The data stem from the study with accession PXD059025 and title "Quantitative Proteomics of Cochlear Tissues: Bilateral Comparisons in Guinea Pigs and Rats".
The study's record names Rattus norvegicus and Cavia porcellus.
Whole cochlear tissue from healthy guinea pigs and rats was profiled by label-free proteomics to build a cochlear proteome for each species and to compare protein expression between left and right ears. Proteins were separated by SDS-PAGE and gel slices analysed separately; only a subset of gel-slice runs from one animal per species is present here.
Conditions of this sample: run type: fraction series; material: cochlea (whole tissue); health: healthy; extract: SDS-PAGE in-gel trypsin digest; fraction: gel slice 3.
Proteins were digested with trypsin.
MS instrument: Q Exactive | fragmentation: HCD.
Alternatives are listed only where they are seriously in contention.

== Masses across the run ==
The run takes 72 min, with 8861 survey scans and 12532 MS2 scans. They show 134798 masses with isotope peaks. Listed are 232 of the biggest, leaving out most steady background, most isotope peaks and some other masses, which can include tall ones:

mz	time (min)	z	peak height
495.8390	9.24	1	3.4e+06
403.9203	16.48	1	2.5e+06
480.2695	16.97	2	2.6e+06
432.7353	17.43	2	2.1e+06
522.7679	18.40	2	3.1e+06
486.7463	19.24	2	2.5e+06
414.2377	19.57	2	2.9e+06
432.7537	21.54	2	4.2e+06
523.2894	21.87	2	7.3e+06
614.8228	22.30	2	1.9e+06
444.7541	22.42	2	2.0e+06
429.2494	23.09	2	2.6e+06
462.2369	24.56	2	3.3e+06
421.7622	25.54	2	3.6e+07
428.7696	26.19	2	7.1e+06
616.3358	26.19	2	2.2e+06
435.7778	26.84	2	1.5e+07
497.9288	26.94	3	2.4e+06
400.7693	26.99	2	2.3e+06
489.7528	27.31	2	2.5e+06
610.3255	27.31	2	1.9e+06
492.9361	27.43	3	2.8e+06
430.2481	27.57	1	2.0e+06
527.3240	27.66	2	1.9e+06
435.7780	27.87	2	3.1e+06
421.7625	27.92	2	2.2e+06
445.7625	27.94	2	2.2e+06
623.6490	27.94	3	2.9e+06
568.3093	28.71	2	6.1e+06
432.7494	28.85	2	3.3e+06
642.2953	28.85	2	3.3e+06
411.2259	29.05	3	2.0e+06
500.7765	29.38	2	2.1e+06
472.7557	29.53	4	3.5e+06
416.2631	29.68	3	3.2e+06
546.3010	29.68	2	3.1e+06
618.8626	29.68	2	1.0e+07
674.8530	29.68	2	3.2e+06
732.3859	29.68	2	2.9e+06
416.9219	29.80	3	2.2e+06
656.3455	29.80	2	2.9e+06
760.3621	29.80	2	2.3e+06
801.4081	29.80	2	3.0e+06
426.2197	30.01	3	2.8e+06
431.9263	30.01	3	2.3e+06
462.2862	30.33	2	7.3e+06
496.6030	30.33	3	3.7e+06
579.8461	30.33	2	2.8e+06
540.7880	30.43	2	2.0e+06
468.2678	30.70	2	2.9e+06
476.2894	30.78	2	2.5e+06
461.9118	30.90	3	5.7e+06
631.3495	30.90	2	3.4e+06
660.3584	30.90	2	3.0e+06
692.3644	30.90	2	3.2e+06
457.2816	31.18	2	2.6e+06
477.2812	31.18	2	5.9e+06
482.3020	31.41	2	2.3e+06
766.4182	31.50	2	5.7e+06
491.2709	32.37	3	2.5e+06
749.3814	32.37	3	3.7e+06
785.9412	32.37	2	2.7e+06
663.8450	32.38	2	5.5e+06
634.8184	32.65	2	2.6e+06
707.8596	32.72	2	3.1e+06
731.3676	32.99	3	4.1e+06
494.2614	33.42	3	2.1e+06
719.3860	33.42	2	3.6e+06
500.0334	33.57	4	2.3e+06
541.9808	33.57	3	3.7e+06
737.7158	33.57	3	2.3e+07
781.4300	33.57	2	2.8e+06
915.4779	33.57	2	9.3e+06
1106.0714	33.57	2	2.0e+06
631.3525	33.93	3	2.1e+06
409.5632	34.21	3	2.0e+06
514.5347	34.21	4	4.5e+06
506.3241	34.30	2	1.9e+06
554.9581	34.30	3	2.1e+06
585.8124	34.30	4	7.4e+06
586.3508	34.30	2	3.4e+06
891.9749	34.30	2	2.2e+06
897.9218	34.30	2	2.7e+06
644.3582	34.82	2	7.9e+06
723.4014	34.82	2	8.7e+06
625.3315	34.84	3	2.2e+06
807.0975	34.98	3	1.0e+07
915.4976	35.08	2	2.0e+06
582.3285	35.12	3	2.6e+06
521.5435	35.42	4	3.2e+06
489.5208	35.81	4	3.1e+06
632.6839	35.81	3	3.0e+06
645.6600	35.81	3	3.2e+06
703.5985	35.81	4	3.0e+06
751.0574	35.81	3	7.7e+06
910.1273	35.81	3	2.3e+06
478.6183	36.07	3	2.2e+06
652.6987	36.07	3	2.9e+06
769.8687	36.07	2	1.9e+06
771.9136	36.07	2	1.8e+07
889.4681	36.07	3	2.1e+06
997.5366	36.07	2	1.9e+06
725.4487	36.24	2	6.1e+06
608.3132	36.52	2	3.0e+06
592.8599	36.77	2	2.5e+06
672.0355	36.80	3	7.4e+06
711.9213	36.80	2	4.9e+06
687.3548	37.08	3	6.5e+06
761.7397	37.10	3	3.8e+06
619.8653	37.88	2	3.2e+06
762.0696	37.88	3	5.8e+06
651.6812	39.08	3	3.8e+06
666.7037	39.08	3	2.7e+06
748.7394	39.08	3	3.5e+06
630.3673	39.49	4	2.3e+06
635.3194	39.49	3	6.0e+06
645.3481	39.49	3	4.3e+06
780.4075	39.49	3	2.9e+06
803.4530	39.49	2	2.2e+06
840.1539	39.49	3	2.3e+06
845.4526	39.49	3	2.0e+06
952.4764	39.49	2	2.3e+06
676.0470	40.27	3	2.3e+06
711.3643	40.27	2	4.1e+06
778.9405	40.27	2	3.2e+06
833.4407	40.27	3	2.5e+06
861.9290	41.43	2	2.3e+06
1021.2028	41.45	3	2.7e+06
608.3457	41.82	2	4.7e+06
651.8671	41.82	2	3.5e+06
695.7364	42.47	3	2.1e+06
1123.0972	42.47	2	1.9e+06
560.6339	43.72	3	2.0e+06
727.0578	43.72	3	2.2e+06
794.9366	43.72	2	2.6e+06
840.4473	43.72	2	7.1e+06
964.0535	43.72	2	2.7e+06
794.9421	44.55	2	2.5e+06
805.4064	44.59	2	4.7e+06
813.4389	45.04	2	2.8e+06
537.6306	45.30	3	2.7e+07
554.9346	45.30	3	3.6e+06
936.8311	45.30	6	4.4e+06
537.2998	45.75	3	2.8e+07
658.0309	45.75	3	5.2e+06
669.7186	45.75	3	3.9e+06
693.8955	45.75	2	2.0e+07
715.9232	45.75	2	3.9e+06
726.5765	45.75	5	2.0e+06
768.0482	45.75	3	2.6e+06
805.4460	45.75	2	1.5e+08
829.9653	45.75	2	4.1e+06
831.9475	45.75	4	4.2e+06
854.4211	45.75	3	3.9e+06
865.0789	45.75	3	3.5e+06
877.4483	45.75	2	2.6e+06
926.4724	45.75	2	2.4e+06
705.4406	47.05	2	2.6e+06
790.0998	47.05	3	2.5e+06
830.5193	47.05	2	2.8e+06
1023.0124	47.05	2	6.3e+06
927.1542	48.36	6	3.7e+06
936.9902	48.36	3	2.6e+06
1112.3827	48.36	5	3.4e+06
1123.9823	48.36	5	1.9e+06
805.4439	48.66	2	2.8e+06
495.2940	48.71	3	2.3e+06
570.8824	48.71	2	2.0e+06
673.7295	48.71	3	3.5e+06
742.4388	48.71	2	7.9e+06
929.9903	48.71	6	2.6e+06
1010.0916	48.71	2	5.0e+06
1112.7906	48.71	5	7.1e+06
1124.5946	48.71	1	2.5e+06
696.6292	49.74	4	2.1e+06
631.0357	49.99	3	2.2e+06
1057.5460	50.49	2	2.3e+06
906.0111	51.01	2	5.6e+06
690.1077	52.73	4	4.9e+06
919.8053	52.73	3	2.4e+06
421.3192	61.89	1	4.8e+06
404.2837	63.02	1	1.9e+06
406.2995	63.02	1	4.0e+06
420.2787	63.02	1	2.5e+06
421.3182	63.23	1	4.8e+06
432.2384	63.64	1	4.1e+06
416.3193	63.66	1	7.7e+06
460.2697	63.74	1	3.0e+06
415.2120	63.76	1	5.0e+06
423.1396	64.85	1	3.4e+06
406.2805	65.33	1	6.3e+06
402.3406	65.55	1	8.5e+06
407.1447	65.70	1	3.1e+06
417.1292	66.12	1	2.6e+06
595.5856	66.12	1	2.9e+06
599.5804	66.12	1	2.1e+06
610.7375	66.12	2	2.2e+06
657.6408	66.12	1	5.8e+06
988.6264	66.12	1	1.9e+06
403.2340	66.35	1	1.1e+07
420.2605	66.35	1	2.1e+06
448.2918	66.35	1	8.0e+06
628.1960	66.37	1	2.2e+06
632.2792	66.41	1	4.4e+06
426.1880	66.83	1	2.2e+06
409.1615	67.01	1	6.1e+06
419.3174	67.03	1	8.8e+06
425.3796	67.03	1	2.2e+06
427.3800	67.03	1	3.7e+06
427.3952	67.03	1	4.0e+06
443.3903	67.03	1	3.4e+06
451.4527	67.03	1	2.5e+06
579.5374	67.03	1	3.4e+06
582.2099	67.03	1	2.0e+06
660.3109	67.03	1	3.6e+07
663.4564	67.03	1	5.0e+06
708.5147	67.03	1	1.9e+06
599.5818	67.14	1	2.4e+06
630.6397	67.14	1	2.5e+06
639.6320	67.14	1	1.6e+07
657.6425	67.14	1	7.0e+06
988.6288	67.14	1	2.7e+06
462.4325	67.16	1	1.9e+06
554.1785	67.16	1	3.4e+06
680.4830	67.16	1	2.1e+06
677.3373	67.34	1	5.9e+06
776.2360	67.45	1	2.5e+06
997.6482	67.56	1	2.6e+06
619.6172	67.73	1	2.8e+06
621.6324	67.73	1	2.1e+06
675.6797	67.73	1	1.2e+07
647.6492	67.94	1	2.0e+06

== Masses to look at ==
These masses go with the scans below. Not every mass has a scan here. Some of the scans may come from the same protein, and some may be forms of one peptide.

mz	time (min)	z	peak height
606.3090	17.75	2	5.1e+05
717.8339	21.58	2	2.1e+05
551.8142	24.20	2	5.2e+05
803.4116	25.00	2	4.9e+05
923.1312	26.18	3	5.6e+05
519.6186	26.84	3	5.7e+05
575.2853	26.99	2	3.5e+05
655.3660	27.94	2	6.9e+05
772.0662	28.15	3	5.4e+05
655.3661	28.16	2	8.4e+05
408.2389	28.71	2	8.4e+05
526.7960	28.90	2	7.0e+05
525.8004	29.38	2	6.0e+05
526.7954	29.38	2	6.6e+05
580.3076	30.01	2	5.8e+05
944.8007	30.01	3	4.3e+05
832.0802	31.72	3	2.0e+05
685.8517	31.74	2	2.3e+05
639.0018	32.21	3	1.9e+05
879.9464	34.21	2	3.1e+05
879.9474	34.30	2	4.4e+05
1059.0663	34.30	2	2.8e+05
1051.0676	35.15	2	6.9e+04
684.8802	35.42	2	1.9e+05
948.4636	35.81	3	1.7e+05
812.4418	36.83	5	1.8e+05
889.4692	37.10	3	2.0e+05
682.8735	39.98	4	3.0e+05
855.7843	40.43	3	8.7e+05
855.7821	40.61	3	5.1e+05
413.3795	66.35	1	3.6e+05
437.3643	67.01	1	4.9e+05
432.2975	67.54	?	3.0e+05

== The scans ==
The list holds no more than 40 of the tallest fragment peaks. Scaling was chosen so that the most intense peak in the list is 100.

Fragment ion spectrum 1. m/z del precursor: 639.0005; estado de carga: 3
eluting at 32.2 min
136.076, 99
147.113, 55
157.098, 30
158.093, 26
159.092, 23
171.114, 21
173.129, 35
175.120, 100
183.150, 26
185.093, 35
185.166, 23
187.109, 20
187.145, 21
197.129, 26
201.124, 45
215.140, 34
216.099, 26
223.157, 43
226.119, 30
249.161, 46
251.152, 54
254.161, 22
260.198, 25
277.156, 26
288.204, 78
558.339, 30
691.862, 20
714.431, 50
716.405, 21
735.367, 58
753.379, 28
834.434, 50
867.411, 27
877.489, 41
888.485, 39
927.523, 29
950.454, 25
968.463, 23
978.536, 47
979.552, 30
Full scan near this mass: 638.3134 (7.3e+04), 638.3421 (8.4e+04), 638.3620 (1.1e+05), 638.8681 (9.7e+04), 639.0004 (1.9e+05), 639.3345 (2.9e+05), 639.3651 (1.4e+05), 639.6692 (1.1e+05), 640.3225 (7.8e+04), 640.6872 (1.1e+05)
First choice: RFSFSQNTLVSSSADLR
Confidence: 90%
Other contenders: -
From: Neutral alpha-glucosidase AB (GANAB, H0V1E2)
Peak labels: 175.120 = y1, 288.204 = y2, 735.367 = y7, 834.434 = y8, 867.411 = b7, 968.463 = b8, 158.093 = y1-NH3, 950.454 = b8-H2O

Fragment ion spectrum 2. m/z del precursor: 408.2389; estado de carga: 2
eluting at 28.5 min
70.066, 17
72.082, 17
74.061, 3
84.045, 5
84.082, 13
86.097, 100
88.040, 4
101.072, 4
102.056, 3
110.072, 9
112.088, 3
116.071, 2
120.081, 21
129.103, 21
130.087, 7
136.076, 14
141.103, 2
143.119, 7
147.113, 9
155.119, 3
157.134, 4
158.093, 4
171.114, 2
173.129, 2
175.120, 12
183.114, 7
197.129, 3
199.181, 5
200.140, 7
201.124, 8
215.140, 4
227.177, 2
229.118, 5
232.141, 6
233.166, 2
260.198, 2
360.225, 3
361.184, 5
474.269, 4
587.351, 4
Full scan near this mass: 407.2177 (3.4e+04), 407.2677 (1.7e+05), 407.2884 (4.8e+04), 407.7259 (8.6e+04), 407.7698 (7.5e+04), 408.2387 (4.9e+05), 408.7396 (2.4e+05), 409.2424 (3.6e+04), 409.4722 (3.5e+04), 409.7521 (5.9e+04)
First choice: LDLLEGR
Confidence: 85%
Other contenders: -
From: Neutral alpha-glucosidase AB (GANAB, H0V1E2)
Peak labels: 175.120 = y1, 232.141 = y2, 361.184 = y3, 474.269 = y4, 587.351 = y5, 229.118 = b2, 158.093 = y1-NH3, 201.124 = a2, 199.181 = int(LL-CO), 227.177 = int(LL), 84.045 = imm E-H2O, 86.097 = imm L/I, 88.040 = imm D, 102.056 = imm E, 112.088 = imm R-NH3

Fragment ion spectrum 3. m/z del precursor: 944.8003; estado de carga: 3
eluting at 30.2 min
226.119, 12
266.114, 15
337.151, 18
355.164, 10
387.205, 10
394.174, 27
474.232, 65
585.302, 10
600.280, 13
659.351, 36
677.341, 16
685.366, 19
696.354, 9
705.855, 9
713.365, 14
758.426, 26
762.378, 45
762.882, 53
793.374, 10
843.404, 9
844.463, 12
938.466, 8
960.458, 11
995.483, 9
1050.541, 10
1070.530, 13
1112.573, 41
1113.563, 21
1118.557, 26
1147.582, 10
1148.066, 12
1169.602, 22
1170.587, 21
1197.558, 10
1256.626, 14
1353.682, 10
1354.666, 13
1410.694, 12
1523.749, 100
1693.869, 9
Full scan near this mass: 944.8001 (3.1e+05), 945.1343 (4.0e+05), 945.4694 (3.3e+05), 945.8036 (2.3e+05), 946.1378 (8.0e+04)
First choice: GEQGPAGPP(+15.99)GFQGLP(+15.99)GPSGPAGEVGKP(+15.99)GER
Confidence: 35%
Other contenders: -
From: Collagen type I alpha 2 chain (COL1A2, H0VHD0), if the peptide is right
Peak labels: 474.232 = y4, 659.351 = y6, 758.426 = y7, 1112.573 = y11, 1169.602 = y12, 585.302 = y12^2, 1256.626 = y13, 1353.682 = y14, 677.341 = y14^2, 1410.694 = y15, 705.855 = y15^2, 1523.749 = y16, 762.378 = y16^2, 1693.869 = y18, 1118.557 = y23^2, 226.119 = int(GPA), 355.164 = int(P(+15.99)GPS), 600.280 = int(PP(+15.99)GFQG), 762.882 = y16^2 iso1

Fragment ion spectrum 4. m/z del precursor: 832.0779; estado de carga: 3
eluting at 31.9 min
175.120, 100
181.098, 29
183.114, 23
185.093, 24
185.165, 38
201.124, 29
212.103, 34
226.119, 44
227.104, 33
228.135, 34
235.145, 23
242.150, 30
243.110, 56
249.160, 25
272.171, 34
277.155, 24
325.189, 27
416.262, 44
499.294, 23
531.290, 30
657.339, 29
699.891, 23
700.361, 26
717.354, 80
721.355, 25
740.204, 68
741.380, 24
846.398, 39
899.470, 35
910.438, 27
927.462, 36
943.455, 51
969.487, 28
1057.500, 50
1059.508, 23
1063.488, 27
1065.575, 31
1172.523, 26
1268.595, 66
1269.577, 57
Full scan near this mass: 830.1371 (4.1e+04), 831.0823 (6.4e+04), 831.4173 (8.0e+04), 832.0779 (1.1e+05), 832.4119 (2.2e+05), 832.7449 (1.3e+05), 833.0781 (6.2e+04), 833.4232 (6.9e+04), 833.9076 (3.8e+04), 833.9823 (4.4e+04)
First choice: KIDAAQNWLADPNGGPEGEDQIR
Confidence: 99%
Other contenders: -
From: Vinculin (VCL, A0A286XX31)
Peak labels: 175.120 = y1, 416.262 = y3, 531.290 = y4, 717.354 = y6, 846.398 = y7, 943.455 = y8, 1057.500 = y10, 1268.595 = y12, 499.294 = b5, 741.380 = b7, 927.462 = b8, 910.438 = b8-NH3, 212.103 = int(GGP)

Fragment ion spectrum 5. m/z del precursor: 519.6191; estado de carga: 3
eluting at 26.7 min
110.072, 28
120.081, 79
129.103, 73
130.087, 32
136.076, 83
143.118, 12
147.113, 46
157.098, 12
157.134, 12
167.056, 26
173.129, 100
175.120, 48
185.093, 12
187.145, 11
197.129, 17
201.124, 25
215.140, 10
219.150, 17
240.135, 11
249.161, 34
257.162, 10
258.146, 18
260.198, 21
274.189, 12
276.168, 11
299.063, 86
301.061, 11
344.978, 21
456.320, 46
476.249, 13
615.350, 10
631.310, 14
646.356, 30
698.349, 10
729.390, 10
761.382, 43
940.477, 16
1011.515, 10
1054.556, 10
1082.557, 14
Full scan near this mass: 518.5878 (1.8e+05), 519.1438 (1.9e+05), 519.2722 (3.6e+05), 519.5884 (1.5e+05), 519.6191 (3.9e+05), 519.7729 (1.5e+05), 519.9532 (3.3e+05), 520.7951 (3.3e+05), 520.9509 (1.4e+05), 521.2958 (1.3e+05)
First choice: no peptide assigned

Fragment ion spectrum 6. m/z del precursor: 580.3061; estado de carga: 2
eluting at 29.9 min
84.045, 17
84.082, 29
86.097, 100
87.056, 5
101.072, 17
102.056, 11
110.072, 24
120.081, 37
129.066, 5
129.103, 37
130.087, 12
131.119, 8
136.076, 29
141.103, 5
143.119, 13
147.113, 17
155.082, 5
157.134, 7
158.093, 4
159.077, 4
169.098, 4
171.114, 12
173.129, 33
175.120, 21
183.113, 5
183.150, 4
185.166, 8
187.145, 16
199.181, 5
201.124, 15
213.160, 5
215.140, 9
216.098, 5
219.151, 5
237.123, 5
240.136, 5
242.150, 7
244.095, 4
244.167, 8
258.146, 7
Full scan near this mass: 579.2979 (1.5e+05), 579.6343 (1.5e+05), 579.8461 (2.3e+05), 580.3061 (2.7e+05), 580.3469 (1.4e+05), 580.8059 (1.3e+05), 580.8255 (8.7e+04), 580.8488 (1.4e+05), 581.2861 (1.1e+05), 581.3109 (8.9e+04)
First choice: SLEDQVEALR
Confidence: 60%
Other contenders: -
From: Glucosidase 2 subunit beta (PRKCSH, H0VXY7), if the peptide is right
Peak labels: 175.120 = y1, 201.124 = b2, 158.093 = y1-NH3, 183.113 = b2-H2O, 173.129 = a2, 84.045 = imm E-H2O, 86.097 = imm L/I, 101.072 = imm Q, 102.056 = imm E

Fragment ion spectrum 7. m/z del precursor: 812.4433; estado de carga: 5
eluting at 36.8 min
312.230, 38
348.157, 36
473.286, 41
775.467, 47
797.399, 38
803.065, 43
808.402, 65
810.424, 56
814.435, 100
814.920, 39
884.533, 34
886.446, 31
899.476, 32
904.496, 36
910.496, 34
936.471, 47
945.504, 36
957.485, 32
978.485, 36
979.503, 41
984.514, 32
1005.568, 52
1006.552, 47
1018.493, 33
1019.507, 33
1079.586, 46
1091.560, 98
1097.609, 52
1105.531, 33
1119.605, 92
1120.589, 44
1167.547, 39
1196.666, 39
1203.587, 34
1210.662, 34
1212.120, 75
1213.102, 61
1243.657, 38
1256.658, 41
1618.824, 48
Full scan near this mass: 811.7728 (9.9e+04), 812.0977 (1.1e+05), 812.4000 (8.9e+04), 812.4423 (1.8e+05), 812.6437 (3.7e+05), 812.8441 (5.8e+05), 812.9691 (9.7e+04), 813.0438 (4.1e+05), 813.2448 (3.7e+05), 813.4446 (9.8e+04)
First choice: VVIMGAEKPATVVLQVPGSPESHLSFQHNTETSTLVVR
Confidence: 90%
Other contenders: -
From: Neutral alpha-glucosidase AB (GANAB, H0V1E2)
Peak labels: 775.467 = y7, 904.496 = y8, 1005.568 = y9, 1119.605 = y10, 1256.658 = y11, 1618.824 = y14, 978.485 = y17^2, 1091.560 = y19^2, 1212.120 = y22^2, 808.402 = y22^3, 312.230 = b3, 1097.609 = b11, 1196.666 = b12, 1203.587 = y22-NH3^2, 1079.586 = b11-H2O

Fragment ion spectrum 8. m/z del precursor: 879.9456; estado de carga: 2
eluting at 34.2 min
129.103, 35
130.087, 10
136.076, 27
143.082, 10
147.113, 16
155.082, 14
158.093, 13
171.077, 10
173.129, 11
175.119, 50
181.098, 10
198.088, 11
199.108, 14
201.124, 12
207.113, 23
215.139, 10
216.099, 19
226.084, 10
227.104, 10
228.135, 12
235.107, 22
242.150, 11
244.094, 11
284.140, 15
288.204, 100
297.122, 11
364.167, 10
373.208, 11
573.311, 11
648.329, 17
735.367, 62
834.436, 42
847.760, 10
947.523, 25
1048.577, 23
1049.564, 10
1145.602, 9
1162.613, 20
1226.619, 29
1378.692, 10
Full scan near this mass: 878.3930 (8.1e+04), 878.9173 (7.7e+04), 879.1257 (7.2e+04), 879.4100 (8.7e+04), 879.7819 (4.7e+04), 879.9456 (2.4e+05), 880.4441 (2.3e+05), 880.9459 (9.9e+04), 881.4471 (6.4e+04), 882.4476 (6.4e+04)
Compared with scan 1, this peptide measures about 156.10 Da lighter. The peaks in common include scan 1's y1, y2, y7 and y8.
First choice: FSFSQNTLVSSSADLR
Confidence: 99%
Other contenders: -
From: Neutral alpha-glucosidase AB (GANAB, H0V1E2)
Peak labels: 175.119 = y1, 288.204 = y2, 648.329 = y6, 735.367 = y7, 834.436 = y8, 947.523 = y9, 1048.577 = y10, 1162.613 = y11, 235.107 = b2, 158.093 = y1-NH3, 1145.602 = y11-NH3, 364.167 = b3-H2O, 207.113 = a2, 198.088 = int(SQ-H2O), 215.139 = int(TL), 216.099 = int(SQ)

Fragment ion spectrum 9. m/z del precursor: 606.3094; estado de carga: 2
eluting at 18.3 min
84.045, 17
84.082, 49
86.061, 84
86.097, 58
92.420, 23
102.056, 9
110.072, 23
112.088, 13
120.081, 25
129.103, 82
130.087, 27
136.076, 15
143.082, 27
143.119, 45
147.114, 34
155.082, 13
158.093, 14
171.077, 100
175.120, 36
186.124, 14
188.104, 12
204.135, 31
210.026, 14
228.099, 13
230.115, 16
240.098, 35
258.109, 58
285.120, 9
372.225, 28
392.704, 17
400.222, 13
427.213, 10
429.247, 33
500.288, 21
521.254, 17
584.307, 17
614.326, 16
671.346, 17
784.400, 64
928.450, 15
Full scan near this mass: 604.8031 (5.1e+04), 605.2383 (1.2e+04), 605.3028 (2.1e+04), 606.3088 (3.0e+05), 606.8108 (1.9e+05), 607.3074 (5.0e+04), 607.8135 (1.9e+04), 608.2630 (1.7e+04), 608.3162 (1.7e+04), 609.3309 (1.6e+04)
First choice: GLP(+15.99)GSP(+15.99)GNAGPAGK
Confidence: 90%
Other contenders: -
From: Collagen type I alpha 2 chain (COL1A2, H0VHD0)
Peak labels: 147.114 = y1, 204.135 = y2, 372.225 = y4, 429.247 = y5, 500.288 = y6, 614.326 = y7, 671.346 = y8, 784.400 = y9, 392.704 = y9^2, 928.450 = y11, 521.254 = y12^2, 129.103 = y1-H2O, 130.087 = y1-NH3, 186.124 = y2-H2O, 427.213 = y10-H2O^2, 143.119 = a2, 240.098 = int(P(+15.99)GS-H2O), 258.109 = int(P(+15.99)GS), 285.120 = int(P(+15.99)GN), 84.082 = imm K-NH3, 86.097 = imm L/I

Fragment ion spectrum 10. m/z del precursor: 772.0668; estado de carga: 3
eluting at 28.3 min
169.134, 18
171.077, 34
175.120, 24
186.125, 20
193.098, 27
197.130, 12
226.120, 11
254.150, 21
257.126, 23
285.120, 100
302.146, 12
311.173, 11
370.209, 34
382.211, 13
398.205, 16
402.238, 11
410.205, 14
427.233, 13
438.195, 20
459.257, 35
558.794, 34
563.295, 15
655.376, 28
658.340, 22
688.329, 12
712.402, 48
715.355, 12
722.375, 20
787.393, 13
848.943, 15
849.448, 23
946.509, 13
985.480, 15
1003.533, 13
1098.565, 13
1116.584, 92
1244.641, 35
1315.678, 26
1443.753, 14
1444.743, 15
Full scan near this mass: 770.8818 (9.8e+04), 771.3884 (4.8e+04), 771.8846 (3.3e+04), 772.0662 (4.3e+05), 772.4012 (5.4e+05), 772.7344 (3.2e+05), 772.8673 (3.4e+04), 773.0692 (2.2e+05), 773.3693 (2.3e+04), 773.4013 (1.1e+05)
First choice: GYP(+15.99)GNIGPVGAAGAP(+15.99)GPHGPVGPTGK
Confidence: 35%
Other contenders: -
From: Collagen type I alpha 2 chain (COL1A2, H0VHD0), if the peptide is right
Peak labels: 402.238 = y4, 459.257 = y5, 655.376 = y7, 712.402 = y8, 849.448 = y9, 946.509 = y10, 1003.533 = y11, 1116.584 = y12, 558.794 = y12^2, 1244.641 = y14, 1315.678 = y15, 658.340 = y15^2, 1443.753 = y17, 722.375 = y17^2, 848.943 = y20^2, 186.125 = y2-H2O, 1098.565 = y12-H2O, 193.098 = a2, 169.134 = int(PV-CO), 171.077 = int(P(+15.99)G), 197.130 = int(PV), 254.150 = int(GPV), 257.126 = int(GAAG), 285.120 = int(P(+15.99)GN), 311.173 = int(GPVG), 382.211 = int(NIGP), 398.205 = int(P(+15.99)GNI)

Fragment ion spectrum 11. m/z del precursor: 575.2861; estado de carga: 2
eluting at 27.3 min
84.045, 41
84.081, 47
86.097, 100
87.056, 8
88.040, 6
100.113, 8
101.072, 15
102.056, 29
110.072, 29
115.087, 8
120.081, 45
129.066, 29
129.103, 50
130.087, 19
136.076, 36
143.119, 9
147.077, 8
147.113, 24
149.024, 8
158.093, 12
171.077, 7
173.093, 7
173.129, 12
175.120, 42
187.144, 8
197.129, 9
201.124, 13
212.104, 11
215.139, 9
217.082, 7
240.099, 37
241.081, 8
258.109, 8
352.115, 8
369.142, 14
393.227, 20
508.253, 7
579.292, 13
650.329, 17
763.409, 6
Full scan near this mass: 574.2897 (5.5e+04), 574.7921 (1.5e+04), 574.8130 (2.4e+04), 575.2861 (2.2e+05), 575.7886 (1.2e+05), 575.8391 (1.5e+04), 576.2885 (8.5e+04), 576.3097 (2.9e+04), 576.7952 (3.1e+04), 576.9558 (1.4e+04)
First choice: EQELAADAFR
Confidence: 99%
Other contenders: -
From: Glucosidase 2 subunit beta (PRKCSH, H0VXY7)
Peak labels: 175.120 = y1, 393.227 = y3, 508.253 = y4, 579.292 = y5, 650.329 = y6, 763.409 = y7, 258.109 = b2, 158.093 = y1-NH3, 240.099 = b2-H2O, 241.081 = b2-NH3, 369.142 = b3-H2O, 102.056 = a1, 84.045 = imm E-H2O, 86.097 = imm L/I, 88.040 = imm D, 101.072 = imm Q, 120.081 = imm F

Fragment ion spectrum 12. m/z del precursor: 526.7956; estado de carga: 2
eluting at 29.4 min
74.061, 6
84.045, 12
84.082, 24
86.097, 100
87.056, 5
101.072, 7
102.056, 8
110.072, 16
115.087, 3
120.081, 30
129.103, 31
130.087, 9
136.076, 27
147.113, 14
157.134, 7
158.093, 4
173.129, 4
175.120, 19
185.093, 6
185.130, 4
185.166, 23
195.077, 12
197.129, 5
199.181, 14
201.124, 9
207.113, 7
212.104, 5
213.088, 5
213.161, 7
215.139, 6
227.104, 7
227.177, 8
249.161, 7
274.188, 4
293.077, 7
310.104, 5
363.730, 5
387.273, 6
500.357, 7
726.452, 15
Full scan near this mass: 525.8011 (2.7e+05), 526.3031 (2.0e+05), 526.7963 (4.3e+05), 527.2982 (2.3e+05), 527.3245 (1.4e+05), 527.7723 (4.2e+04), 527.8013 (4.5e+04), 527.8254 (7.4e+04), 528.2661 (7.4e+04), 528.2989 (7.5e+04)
First choice: NPDPELLVR
Confidence: 99%
Other contenders: -
From: Neutral alpha-glucosidase AB (GANAB, H0V1E2)
Peak labels: 175.120 = y1, 274.188 = y2, 387.273 = y3, 500.357 = y4, 726.452 = y6, 363.730 = y6^2, 212.104 = b2, 158.093 = y1-NH3, 195.077 = b2-NH3, 310.104 = b3-NH3, 87.056 = a1, 84.045 = imm E-H2O, 86.097 = imm L/I, 102.056 = imm E

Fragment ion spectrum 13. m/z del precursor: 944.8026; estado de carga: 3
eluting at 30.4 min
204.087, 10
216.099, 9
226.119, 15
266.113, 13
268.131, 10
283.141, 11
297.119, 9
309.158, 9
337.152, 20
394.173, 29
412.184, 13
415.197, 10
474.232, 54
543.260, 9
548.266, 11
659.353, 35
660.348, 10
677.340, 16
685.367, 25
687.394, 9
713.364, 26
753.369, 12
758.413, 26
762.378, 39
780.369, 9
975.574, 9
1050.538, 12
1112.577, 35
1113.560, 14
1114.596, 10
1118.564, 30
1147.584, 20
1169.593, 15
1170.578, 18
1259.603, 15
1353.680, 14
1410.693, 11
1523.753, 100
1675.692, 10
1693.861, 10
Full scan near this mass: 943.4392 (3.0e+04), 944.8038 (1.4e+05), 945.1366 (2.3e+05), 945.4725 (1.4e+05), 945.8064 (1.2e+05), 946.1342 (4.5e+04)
First choice: GEQGPAGPP(+15.99)GFQGLP(+15.99)GPSGPAGEVGKP(+15.99)GER
Confidence: 35%
Other contenders: -
From: Collagen type I alpha 2 chain (COL1A2, H0VHD0), if the peptide is right
Peak labels: 474.232 = y4, 659.353 = y6, 758.413 = y7, 1112.577 = y11, 1169.593 = y12, 1353.680 = y14, 677.340 = y14^2, 1410.693 = y15, 1523.753 = y16, 762.378 = y16^2, 1693.861 = y18, 1118.564 = y23^2, 1259.603 = y27^2, 548.266 = y11-NH3^2, 753.369 = y16-H2O^2, 297.119 = b3-H2O, 226.119 = int(GPA), 268.131 = int(GPP(+15.99)), 283.141 = int(QGP), 412.184 = int(EQGP), 415.197 = int(PP(+15.99)GF), 543.260 = int(PP(+15.99)GFQ)

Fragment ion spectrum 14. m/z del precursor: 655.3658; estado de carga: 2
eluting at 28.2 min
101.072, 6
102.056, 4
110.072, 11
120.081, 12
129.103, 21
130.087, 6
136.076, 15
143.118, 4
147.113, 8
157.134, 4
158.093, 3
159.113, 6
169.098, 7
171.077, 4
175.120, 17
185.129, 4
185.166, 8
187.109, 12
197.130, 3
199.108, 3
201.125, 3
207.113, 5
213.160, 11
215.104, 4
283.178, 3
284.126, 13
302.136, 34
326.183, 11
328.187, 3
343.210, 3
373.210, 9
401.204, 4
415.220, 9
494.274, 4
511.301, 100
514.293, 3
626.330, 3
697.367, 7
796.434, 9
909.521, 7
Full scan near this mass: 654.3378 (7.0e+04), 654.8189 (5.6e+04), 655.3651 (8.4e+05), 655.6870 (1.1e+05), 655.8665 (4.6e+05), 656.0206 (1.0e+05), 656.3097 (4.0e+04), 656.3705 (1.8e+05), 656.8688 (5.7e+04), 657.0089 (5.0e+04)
First choice: VSDVLVADPAPAR
Confidence: 99%
Other contenders: -
From: Neutral alpha-glucosidase AB (GANAB, H0V1E2)
Peak labels: 175.120 = y1, 343.210 = y3, 511.301 = y5, 626.330 = y6, 697.367 = y7, 796.434 = y8, 909.521 = y9, 187.109 = b2, 302.136 = b3, 401.204 = b4, 514.293 = b5, 158.093 = y1-NH3, 326.183 = y3-NH3, 494.274 = y5-NH3, 169.098 = b2-H2O, 284.126 = b3-H2O, 159.113 = a2, 373.210 = a4, 185.166 = int(VL-CO), 213.160 = int(VL), 215.104 = int(DV), 328.187 = int(DVL), 415.220 = int(SDVL)

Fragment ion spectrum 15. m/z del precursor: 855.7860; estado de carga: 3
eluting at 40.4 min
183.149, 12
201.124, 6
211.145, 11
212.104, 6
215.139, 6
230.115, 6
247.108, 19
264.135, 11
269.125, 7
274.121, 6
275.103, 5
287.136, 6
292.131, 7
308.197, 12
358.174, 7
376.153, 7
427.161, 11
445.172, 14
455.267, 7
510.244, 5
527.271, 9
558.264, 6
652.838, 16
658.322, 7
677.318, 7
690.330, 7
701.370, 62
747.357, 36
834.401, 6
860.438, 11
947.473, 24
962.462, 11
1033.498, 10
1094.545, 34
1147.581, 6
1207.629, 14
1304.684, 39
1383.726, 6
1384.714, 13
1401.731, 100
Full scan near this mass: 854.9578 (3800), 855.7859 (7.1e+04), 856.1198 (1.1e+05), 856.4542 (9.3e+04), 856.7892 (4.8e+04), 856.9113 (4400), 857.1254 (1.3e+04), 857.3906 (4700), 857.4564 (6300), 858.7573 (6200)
First choice: QYTSLTGTQALPPLFSLGYHQSR
Confidence: 90%
Other contenders: -
From: Neutral alpha-glucosidase AB (GANAB, H0V1E2)
Peak labels: 527.271 = y4, 264.135 = y4^2, 690.330 = y5, 747.357 = y6, 860.438 = y7, 947.473 = y8, 1094.545 = y9, 1207.629 = y10, 1304.684 = y11, 652.838 = y11^2, 1401.731 = y12, 701.370 = y12^2, 292.131 = b2, 510.244 = y4-NH3, 1383.726 = y12-H2O, 1384.714 = y12-NH3, 274.121 = b2-H2O, 275.103 = b2-NH3, 376.153 = b3-NH3, 677.318 = b6-NH3, 834.401 = b8-H2O, 962.462 = b9-H2O, 1033.498 = b10-H2O, 1147.581 = b11-NH3, 183.149 = int(LP-CO), 201.124 = int(SL), 211.145 = int(LP), 212.104 = int(TQ-H2O), 215.139 = int(LT), 230.115 = int(TQ), 269.125 = int(GTQ-H2O), 287.136 = int(GTQ), 308.197 = int(LPP), 358.174 = int(GTQA), 455.267 = int(PPLF)

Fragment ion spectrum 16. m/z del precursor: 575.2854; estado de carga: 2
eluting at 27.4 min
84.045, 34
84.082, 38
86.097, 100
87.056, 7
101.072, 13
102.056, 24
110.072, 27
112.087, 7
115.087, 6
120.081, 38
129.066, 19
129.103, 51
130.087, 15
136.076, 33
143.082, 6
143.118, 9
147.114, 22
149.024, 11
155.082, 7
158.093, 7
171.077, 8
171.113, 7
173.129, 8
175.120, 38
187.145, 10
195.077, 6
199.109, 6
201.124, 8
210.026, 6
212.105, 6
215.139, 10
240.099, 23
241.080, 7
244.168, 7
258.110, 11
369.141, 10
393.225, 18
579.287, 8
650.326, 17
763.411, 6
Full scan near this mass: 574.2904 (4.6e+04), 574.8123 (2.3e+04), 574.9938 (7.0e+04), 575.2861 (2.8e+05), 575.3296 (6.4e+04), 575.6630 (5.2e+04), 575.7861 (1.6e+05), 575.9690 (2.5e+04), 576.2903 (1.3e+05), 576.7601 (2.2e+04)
Same precursor as scan 11 and at about the same time. Recurring here: that scan's b2, y1, y3, y5, y6 and y7.
First choice: EQELAADAFR
Confidence: 99%
Other contenders: -
From: Glucosidase 2 subunit beta (PRKCSH, H0VXY7)
Peak labels: 175.120 = y1, 393.225 = y3, 579.287 = y5, 650.326 = y6, 763.411 = y7, 258.110 = b2, 158.093 = y1-NH3, 240.099 = b2-H2O, 241.080 = b2-NH3, 369.141 = b3-H2O, 102.056 = a1, 115.087 = int(AA-CO), 143.082 = int(AA), 84.045 = imm E-H2O, 86.097 = imm L/I, 101.072 = imm Q, 112.087 = imm R-NH3, 120.081 = imm F

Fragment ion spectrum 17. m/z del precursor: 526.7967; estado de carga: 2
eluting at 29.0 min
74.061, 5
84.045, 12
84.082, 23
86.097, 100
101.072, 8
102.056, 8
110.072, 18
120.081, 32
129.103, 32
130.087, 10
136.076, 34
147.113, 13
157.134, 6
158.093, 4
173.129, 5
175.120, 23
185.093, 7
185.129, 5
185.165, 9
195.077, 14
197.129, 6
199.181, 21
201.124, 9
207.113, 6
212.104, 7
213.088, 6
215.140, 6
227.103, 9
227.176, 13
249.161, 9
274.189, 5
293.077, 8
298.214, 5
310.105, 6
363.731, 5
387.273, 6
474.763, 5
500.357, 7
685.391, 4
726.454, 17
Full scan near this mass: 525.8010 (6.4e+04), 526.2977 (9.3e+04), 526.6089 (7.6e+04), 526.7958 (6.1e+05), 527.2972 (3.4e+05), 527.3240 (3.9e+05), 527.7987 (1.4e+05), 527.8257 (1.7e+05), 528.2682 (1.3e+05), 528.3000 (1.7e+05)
The same precursor as scan 12 and at about the same time. The peaks in common include that scan's b2, y1, y2, y3, y4, y6 and y6^2.
First choice: NPDPELLVR
Confidence: 99%
Other contenders: -
From: Neutral alpha-glucosidase AB (GANAB, H0V1E2)
Peak labels: 175.120 = y1, 274.189 = y2, 387.273 = y3, 500.357 = y4, 726.454 = y6, 363.731 = y6^2, 212.104 = b2, 158.093 = y1-NH3, 195.077 = b2-NH3, 310.105 = b3-NH3, 84.045 = imm E-H2O, 86.097 = imm L/I, 102.056 = imm E

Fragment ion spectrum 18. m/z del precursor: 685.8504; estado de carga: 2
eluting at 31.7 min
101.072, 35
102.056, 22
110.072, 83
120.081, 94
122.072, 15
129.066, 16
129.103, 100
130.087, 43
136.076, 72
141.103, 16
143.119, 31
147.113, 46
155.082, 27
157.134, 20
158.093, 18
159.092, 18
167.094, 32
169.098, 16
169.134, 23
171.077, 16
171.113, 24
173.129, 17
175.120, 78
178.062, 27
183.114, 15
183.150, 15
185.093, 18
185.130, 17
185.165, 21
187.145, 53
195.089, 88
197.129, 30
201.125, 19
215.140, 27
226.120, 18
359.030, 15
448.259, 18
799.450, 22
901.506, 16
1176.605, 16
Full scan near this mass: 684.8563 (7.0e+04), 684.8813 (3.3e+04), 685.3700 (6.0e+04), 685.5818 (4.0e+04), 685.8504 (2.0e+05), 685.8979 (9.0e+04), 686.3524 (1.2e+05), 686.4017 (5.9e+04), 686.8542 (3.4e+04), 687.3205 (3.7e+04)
First choice: GHFETPVWIER
Confidence: 90%
Other contenders: -
From: Neutral alpha-glucosidase AB (GANAB, H0V1E2)
Peak labels: 175.120 = y1, 799.450 = y6, 1176.605 = y9, 195.089 = b2, 158.093 = y1-NH3, 167.094 = a2, 102.056 = imm E, 110.072 = imm H, 120.081 = imm F, 159.092 = imm W

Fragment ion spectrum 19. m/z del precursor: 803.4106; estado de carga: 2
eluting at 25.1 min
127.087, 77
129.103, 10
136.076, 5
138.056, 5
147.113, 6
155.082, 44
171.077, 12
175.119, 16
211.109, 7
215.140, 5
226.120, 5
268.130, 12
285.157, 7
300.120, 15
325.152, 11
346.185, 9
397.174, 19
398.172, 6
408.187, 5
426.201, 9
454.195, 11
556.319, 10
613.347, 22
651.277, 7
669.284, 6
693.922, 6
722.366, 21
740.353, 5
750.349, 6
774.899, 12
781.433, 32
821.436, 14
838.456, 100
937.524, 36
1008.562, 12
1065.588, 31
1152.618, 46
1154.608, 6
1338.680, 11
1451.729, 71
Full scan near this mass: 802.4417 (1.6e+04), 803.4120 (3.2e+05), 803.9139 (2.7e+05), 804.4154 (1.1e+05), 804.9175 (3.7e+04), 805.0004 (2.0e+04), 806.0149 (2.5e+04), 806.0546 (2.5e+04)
First choice: GPP(+15.99)GESGAVGPAGPIGNR
Confidence: 90%
Other contenders: -
From: Collagen type I alpha 2 chain (COL1A2, H0VHD0)
Peak labels: 175.119 = y1, 346.185 = y3, 556.319 = y5, 613.347 = y6, 781.433 = y8, 838.456 = y9, 937.524 = y10, 1008.562 = y11, 1065.588 = y12, 1152.618 = y13, 1338.680 = y15, 1451.729 = y16, 774.899 = y17^2, 155.082 = b2, 268.130 = b3, 325.152 = b4, 454.195 = b5, 669.284 = b8, 821.436 = y9-NH3, 651.277 = b8-H2O, 750.349 = b9-H2O, 127.087 = a2, 426.201 = a5, 171.077 = int(P(+15.99)G), 211.109 = int(PP(+15.99)), 226.120 = int(GPA), 285.157 = int(IGN), 300.120 = int(P(+15.99)GE), 397.174 = int(PP(+15.99)GE)

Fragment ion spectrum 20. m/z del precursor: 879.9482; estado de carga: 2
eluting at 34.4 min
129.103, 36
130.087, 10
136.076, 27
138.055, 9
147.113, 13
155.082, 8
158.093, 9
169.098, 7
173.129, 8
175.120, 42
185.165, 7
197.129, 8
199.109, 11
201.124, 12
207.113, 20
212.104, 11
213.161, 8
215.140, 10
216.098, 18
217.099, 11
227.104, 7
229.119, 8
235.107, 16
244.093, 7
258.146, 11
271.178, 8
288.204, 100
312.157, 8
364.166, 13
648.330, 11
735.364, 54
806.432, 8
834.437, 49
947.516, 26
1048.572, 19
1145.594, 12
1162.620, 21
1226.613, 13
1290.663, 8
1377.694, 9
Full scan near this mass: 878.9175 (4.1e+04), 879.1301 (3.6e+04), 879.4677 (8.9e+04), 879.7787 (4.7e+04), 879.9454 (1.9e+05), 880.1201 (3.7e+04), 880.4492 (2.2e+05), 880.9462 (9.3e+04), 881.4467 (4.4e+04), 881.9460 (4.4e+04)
The same precursor as scan 8 and at about the same time. Shared peaks include that scan's y1, y2, y6, y7, y8, y9, y10 and y11.
First choice: FSFSQNTLVSSSADLR
Confidence: 99%
Other contenders: -
From: Neutral alpha-glucosidase AB (GANAB, H0V1E2)
Peak labels: 175.120 = y1, 288.204 = y2, 648.330 = y6, 735.364 = y7, 834.437 = y8, 947.516 = y9, 1048.572 = y10, 1162.620 = y11, 1290.663 = y12, 1377.694 = y13, 235.107 = b2, 158.093 = y1-NH3, 271.178 = y2-NH3, 1145.594 = y11-NH3, 217.099 = b2-H2O, 364.166 = b3-H2O, 207.113 = a2, 185.165 = int(LV-CO), 197.129 = int(TL-H2O), 201.124 = int(DL-CO), 213.161 = int(LV), 215.140 = int(TL), 216.098 = int(SQ), 229.119 = int(DL)

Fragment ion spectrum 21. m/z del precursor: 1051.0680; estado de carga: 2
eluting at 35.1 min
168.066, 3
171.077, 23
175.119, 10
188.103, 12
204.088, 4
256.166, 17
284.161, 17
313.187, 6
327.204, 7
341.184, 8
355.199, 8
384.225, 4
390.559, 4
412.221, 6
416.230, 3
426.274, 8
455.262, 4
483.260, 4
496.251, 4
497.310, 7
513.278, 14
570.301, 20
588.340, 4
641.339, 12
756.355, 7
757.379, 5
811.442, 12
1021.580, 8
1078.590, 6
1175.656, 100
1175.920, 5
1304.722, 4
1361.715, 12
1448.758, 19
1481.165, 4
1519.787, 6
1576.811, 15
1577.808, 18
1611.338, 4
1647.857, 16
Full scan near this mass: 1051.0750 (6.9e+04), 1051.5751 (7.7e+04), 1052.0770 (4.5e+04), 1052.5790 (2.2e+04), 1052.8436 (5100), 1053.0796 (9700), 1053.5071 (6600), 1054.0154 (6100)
First choice: GLP(+15.99)GIAGASGEPGPLGLAGPP(+15.99)GAR
Confidence: 70%
Other contenders: -
From: Collagen type I alpha 2 chain (COL1A2, H0VHD0), if the peptide is right
Peak labels: 175.119 = y1, 416.230 = y4, 513.278 = y5, 570.301 = y6, 641.339 = y7, 811.442 = y9, 1021.580 = y11, 1078.590 = y12, 1175.656 = y13, 588.340 = y13^2, 1361.715 = y15, 1448.758 = y16, 1519.787 = y17, 1576.811 = y18, 1647.857 = y19, 284.161 = b3, 341.184 = b4, 496.251 = y5-NH3, 256.166 = a3, 313.187 = a4, 171.077 = int(P(+15.99)G), 355.199 = int(P(+15.99)GIA), 412.221 = int(P(+15.99)GIAG), 483.260 = int(P(+15.99)GIAGA), 1577.808 = y18 iso1

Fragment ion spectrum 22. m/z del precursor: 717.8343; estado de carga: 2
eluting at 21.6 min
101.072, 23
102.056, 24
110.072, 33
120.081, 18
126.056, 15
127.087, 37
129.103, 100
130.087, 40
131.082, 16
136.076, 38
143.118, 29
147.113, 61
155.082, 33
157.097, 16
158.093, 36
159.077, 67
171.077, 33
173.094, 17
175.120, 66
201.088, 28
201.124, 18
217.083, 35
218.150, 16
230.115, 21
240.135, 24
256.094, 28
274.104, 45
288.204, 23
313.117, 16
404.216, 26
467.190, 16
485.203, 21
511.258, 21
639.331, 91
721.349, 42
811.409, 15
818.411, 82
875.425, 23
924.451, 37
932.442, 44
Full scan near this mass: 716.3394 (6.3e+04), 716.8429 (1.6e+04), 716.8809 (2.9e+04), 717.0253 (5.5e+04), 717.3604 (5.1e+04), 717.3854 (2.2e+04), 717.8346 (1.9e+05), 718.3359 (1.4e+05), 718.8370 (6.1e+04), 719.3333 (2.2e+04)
First choice: TGDTGAGGPP(+15.99)GFAGEK
Confidence: 70%
Other contenders: -
From: Collagen type I alpha 2 chain (COL1A2, H0VHD0), if the peptide is right
Peak labels: 147.113 = y1, 404.216 = y4, 721.349 = y7, 818.411 = y8, 875.425 = y9, 932.442 = y10, 159.077 = b2, 274.104 = b3, 129.103 = y1-H2O, 130.087 = y1-NH3, 256.094 = b3-H2O, 485.203 = b6-H2O, 131.082 = a2, 230.115 = int(TGA), 102.056 = imm E, 120.081 = imm F

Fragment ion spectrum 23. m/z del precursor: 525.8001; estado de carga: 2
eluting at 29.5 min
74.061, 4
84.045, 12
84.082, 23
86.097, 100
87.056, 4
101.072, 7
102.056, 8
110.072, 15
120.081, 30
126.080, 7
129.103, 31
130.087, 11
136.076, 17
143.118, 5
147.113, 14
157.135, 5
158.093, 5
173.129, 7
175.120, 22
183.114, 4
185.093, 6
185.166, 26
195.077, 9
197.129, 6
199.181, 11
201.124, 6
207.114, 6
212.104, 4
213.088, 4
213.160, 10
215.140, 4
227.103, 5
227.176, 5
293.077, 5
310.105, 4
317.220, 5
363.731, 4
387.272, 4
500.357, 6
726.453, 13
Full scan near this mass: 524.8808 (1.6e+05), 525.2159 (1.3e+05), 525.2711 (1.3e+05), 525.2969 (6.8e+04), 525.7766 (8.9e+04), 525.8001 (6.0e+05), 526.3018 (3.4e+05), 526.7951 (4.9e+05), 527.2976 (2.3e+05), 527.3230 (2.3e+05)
First choice: VLASFSEGLK
Confidence: 90%
Other contenders: -
From: Hemoglobin subunit beta (HBB, P02095) (or a close relative)
Peak labels: 147.113 = y1, 317.220 = y3, 213.160 = b2, 129.103 = y1-H2O, 130.087 = y1-NH3, 185.166 = a2, 84.045 = imm E-H2O, 84.082 = imm K-NH3, 86.097 = imm L/I, 102.056 = imm E, 120.081 = imm F

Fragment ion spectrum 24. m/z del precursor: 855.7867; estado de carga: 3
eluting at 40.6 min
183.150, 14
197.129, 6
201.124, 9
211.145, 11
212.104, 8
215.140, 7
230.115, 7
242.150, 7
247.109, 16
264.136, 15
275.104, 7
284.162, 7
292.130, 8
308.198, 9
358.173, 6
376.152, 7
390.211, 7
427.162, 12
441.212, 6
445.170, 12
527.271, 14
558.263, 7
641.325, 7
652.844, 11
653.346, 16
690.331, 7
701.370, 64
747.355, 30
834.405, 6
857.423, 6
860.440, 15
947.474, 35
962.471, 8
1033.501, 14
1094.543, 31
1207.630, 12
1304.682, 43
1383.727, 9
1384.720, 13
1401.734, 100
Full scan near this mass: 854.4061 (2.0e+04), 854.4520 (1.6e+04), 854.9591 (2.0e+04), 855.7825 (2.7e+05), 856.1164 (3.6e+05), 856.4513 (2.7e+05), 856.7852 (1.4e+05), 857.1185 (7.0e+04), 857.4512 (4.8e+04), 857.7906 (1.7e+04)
The same precursor as scan 15 and at about the same time. Shared peaks include that scan's y7, y8, y9, y10, y11, y11^2, y12 and y12^2.
First choice: QYTSLTGTQALPPLFSLGYHQSR
Confidence: 99%
Other contenders: -
From: Neutral alpha-glucosidase AB (GANAB, H0V1E2)
Peak labels: 390.211 = y3, 527.271 = y4, 264.136 = y4^2, 690.331 = y5, 747.355 = y6, 860.440 = y7, 947.474 = y8, 1094.543 = y9, 1207.630 = y10, 1304.682 = y11, 652.844 = y11^2, 1401.734 = y12, 701.370 = y12^2, 292.130 = b2, 1383.727 = y12-H2O, 275.104 = b2-NH3, 376.152 = b3-NH3, 834.405 = b8-H2O, 962.471 = b9-H2O, 1033.501 = b10-H2O, 183.150 = int(LP-CO), 197.129 = int(LT-H2O), 201.124 = int(SL), 211.145 = int(LP), 212.104 = int(TQ-H2O), 215.140 = int(LT), 230.115 = int(TQ), 308.198 = int(LPP), 358.173 = int(GTQA), 653.346 = y11^2 iso1, 1384.720 = y12-H2O iso1

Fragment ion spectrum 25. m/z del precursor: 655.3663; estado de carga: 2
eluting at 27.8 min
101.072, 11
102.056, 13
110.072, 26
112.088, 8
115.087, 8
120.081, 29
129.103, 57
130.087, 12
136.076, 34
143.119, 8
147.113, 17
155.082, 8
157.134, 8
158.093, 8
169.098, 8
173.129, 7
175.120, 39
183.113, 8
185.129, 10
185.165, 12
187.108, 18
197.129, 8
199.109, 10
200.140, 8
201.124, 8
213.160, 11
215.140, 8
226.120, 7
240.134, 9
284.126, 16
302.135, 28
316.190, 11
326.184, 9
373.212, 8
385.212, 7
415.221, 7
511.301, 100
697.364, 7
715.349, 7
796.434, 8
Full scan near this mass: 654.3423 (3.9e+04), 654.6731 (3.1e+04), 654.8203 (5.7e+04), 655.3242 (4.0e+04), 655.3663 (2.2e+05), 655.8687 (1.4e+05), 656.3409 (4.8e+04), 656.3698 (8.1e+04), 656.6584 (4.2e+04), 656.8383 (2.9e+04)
Same precursor as scan 14 and at about the same time. The peaks in common include that scan's b2, b3, y1, y5, y7 and y8.
First choice: VSDVLVADPAPAR
Confidence: 98%
Other contenders: -
From: Neutral alpha-glucosidase AB (GANAB, H0V1E2)
Peak labels: 175.120 = y1, 511.301 = y5, 697.364 = y7, 796.434 = y8, 187.108 = b2, 302.135 = b3, 158.093 = y1-NH3, 326.184 = y3-NH3, 169.098 = b2-H2O, 284.126 = b3-H2O, 240.134 = int(APA), 415.221 = int(SDVL), 112.088 = imm R-NH3

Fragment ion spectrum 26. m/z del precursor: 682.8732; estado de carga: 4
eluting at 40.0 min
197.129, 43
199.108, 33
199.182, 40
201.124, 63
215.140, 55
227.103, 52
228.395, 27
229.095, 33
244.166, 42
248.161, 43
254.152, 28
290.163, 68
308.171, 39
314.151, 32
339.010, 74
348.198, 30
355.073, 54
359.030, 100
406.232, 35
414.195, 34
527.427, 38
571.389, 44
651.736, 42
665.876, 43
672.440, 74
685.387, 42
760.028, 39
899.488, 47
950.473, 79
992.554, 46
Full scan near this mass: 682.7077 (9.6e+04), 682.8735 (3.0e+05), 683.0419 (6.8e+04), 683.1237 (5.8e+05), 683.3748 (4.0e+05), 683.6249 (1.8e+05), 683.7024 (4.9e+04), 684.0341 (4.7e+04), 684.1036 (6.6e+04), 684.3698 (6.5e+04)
First choice: none found

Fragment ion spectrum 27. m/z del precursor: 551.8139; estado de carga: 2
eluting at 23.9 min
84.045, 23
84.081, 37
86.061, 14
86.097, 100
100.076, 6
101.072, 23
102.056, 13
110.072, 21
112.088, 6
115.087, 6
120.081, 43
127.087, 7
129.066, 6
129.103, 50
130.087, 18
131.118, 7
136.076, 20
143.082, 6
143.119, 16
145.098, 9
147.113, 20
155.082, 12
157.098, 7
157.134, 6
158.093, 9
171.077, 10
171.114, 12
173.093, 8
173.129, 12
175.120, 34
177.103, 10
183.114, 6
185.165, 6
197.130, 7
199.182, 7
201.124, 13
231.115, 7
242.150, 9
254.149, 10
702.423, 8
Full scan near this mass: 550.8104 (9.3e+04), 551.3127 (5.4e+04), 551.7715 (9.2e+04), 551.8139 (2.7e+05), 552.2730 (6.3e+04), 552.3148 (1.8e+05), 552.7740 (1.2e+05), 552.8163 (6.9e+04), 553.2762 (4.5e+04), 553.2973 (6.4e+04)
First choice: ATVEGIQASVK
Confidence: 65%
Other contenders: -
From: Vinculin (VCL, A0A286XX31), if the peptide is right
Peak labels: 147.113 = y1, 702.423 = y7, 173.093 = b2, 129.103 = y1-H2O, 130.087 = y1-NH3, 155.082 = b2-H2O, 254.149 = b3-H2O, 145.098 = a2, 84.045 = imm E-H2O, 84.081 = imm K-NH3, 86.097 = imm L/I, 101.072 = imm Q, 102.056 = imm E

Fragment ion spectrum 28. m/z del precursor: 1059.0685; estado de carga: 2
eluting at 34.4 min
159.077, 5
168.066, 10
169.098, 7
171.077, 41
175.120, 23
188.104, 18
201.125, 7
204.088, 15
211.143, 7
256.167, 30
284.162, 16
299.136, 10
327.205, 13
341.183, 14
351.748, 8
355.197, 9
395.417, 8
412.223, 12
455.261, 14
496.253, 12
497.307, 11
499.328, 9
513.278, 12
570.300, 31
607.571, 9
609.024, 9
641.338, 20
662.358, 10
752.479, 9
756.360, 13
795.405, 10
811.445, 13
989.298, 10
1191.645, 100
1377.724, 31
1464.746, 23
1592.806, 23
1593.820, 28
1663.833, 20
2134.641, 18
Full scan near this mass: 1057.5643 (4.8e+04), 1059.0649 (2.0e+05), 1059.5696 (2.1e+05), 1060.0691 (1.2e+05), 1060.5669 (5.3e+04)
First choice: GLP(+15.99)GIAGASGEP(+15.99)GPLGLAGPP(+15.99)GAR
Confidence: 65%
Other contenders: -
From: Collagen type I alpha 2 chain (COL1A2, H0VHD0), if the peptide is right
Peak labels: 175.120 = y1, 513.278 = y5, 570.300 = y6, 641.338 = y7, 811.445 = y9, 1191.645 = y13, 1377.724 = y15, 1464.746 = y16, 1592.806 = y18, 1663.833 = y19, 284.162 = b3, 341.183 = b4, 496.253 = y5-NH3, 256.167 = a3, 159.077 = int(AS), 171.077 = int(P(+15.99)G), 211.143 = int(PL), 355.197 = int(P(+15.99)GIA), 412.223 = int(P(+15.99)GIAG), 1593.820 = y18 iso1

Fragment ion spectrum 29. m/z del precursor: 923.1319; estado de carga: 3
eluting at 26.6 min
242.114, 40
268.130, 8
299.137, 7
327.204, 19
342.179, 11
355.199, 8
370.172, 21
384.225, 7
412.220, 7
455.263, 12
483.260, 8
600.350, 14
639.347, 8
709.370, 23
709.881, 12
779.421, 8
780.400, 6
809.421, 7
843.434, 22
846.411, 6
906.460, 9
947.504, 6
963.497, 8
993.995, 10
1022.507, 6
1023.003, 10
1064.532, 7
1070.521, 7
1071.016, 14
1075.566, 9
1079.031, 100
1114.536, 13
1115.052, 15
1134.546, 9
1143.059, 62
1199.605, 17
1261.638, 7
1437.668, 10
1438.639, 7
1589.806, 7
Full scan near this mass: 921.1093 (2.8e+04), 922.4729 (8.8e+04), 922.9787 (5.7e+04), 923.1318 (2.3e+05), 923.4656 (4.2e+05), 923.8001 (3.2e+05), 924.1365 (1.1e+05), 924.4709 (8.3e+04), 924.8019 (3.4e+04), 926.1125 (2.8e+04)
First choice: GAP(+15.99)GAIGAP(+15.99)GPAGATGDRGEAGPAGPAGPAGPR
Confidence: 35%
Other contenders: -
From: Collagen type I alpha 2 chain (COL1A2, H0VHD0), if the peptide is right
Peak labels: 779.421 = y9, 947.504 = y11, 1075.566 = y13, 1261.638 = y15, 709.370 = y16^2, 1589.806 = y18, 993.995 = y23^2, 1022.507 = y24^2, 1079.031 = y25^2, 1114.536 = y26^2, 1143.059 = y27^2, 1199.605 = y28^2, 242.114 = b3, 299.137 = b4, 370.172 = b5, 483.260 = b6, 1070.521 = y25-NH3^2, 1134.546 = y27-NH3^2, 342.179 = a5, 455.263 = a6, 268.130 = int(P(+15.99)GP), 355.199 = int(P(+15.99)GAI), 412.220 = int(P(+15.99)GAIG), 1023.003 = y24^2 iso1, 1071.016 = y25-NH3^2 iso1

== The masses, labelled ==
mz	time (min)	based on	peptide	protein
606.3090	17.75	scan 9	GLP(+15.99)GSP(+15.99)GNAGPAGK	COL1A2
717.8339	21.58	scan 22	TGDTGAGGPP(+15.99)GFAGEK (uncertain)	COL1A2, if the peptide is right
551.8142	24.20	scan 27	ATVEGIQASVK (uncertain)	VCL, if the peptide is right
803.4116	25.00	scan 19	GPP(+15.99)GESGAVGPAGPIGNR	COL1A2
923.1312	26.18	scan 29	GAP(+15.99)GAIGAP(+15.99)GPAGATGDRGEAGPAGPAGPAGPR (only a guess)	COL1A2, if the peptide is right
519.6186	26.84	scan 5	unassigned	-
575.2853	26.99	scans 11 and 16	EQELAADAFR	PRKCSH
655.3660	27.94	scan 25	VSDVLVADPAPAR	GANAB
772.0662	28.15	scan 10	GYP(+15.99)GNIGPVGAAGAP(+15.99)GPHGPVGPTGK (only a guess)	COL1A2, if the peptide is right
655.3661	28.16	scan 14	VSDVLVADPAPAR	GANAB
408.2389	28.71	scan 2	LDLLEGR	GANAB
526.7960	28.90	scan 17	NPDPELLVR	GANAB
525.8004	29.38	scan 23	VLASFSEGLK	HBB (or a close relative)
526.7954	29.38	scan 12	NPDPELLVR	GANAB
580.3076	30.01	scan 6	SLEDQVEALR (uncertain)	PRKCSH, if the peptide is right
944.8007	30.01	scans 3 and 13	GEQGPAGPP(+15.99)GFQGLP(+15.99)GPSGPAGEVGKP(+15.99)GER (only a guess)	COL1A2, if the peptide is right
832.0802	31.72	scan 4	KIDAAQNWLADPNGGPEGEDQIR	VCL
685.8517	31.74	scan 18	GHFETPVWIER	GANAB
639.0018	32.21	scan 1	RFSFSQNTLVSSSADLR	GANAB
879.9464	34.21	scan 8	FSFSQNTLVSSSADLR	GANAB
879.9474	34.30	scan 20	FSFSQNTLVSSSADLR	GANAB
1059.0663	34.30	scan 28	GLP(+15.99)GIAGASGEP(+15.99)GPLGLAGPP(+15.99)GAR (uncertain)	COL1A2, if the peptide is right
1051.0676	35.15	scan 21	GLP(+15.99)GIAGASGEPGPLGLAGPP(+15.99)GAR (uncertain)	COL1A2, if the peptide is right
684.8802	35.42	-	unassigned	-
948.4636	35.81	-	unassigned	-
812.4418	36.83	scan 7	VVIMGAEKPATVVLQVPGSPESHLSFQHNTETSTLVVR	GANAB
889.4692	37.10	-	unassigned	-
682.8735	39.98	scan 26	unassigned	-
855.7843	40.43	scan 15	QYTSLTGTQALPPLFSLGYHQSR	GANAB
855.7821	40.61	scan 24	QYTSLTGTQALPPLFSLGYHQSR	GANAB
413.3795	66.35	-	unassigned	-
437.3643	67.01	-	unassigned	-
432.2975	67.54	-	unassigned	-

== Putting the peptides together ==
- Scans 1, 2, 7, 8, 12, 14, 15, 17, 18, 20, 24 and 25: 8 peptides of Neutral alpha-glucosidase AB (GANAB, H0V1E2). These scans cover residues 115-127, 158-164, 397-419, 673-681 and 883-948 of its 963 residues.
- Scans 9 and 19: 2 peptides of Collagen type I alpha 2 chain (COL1A2, H0VHD0). These scans cover residues 421-434 and 562-579 of its 1287 residues. Scans 3, 10, 13, 21, 22, 28 and 29 may belong here too.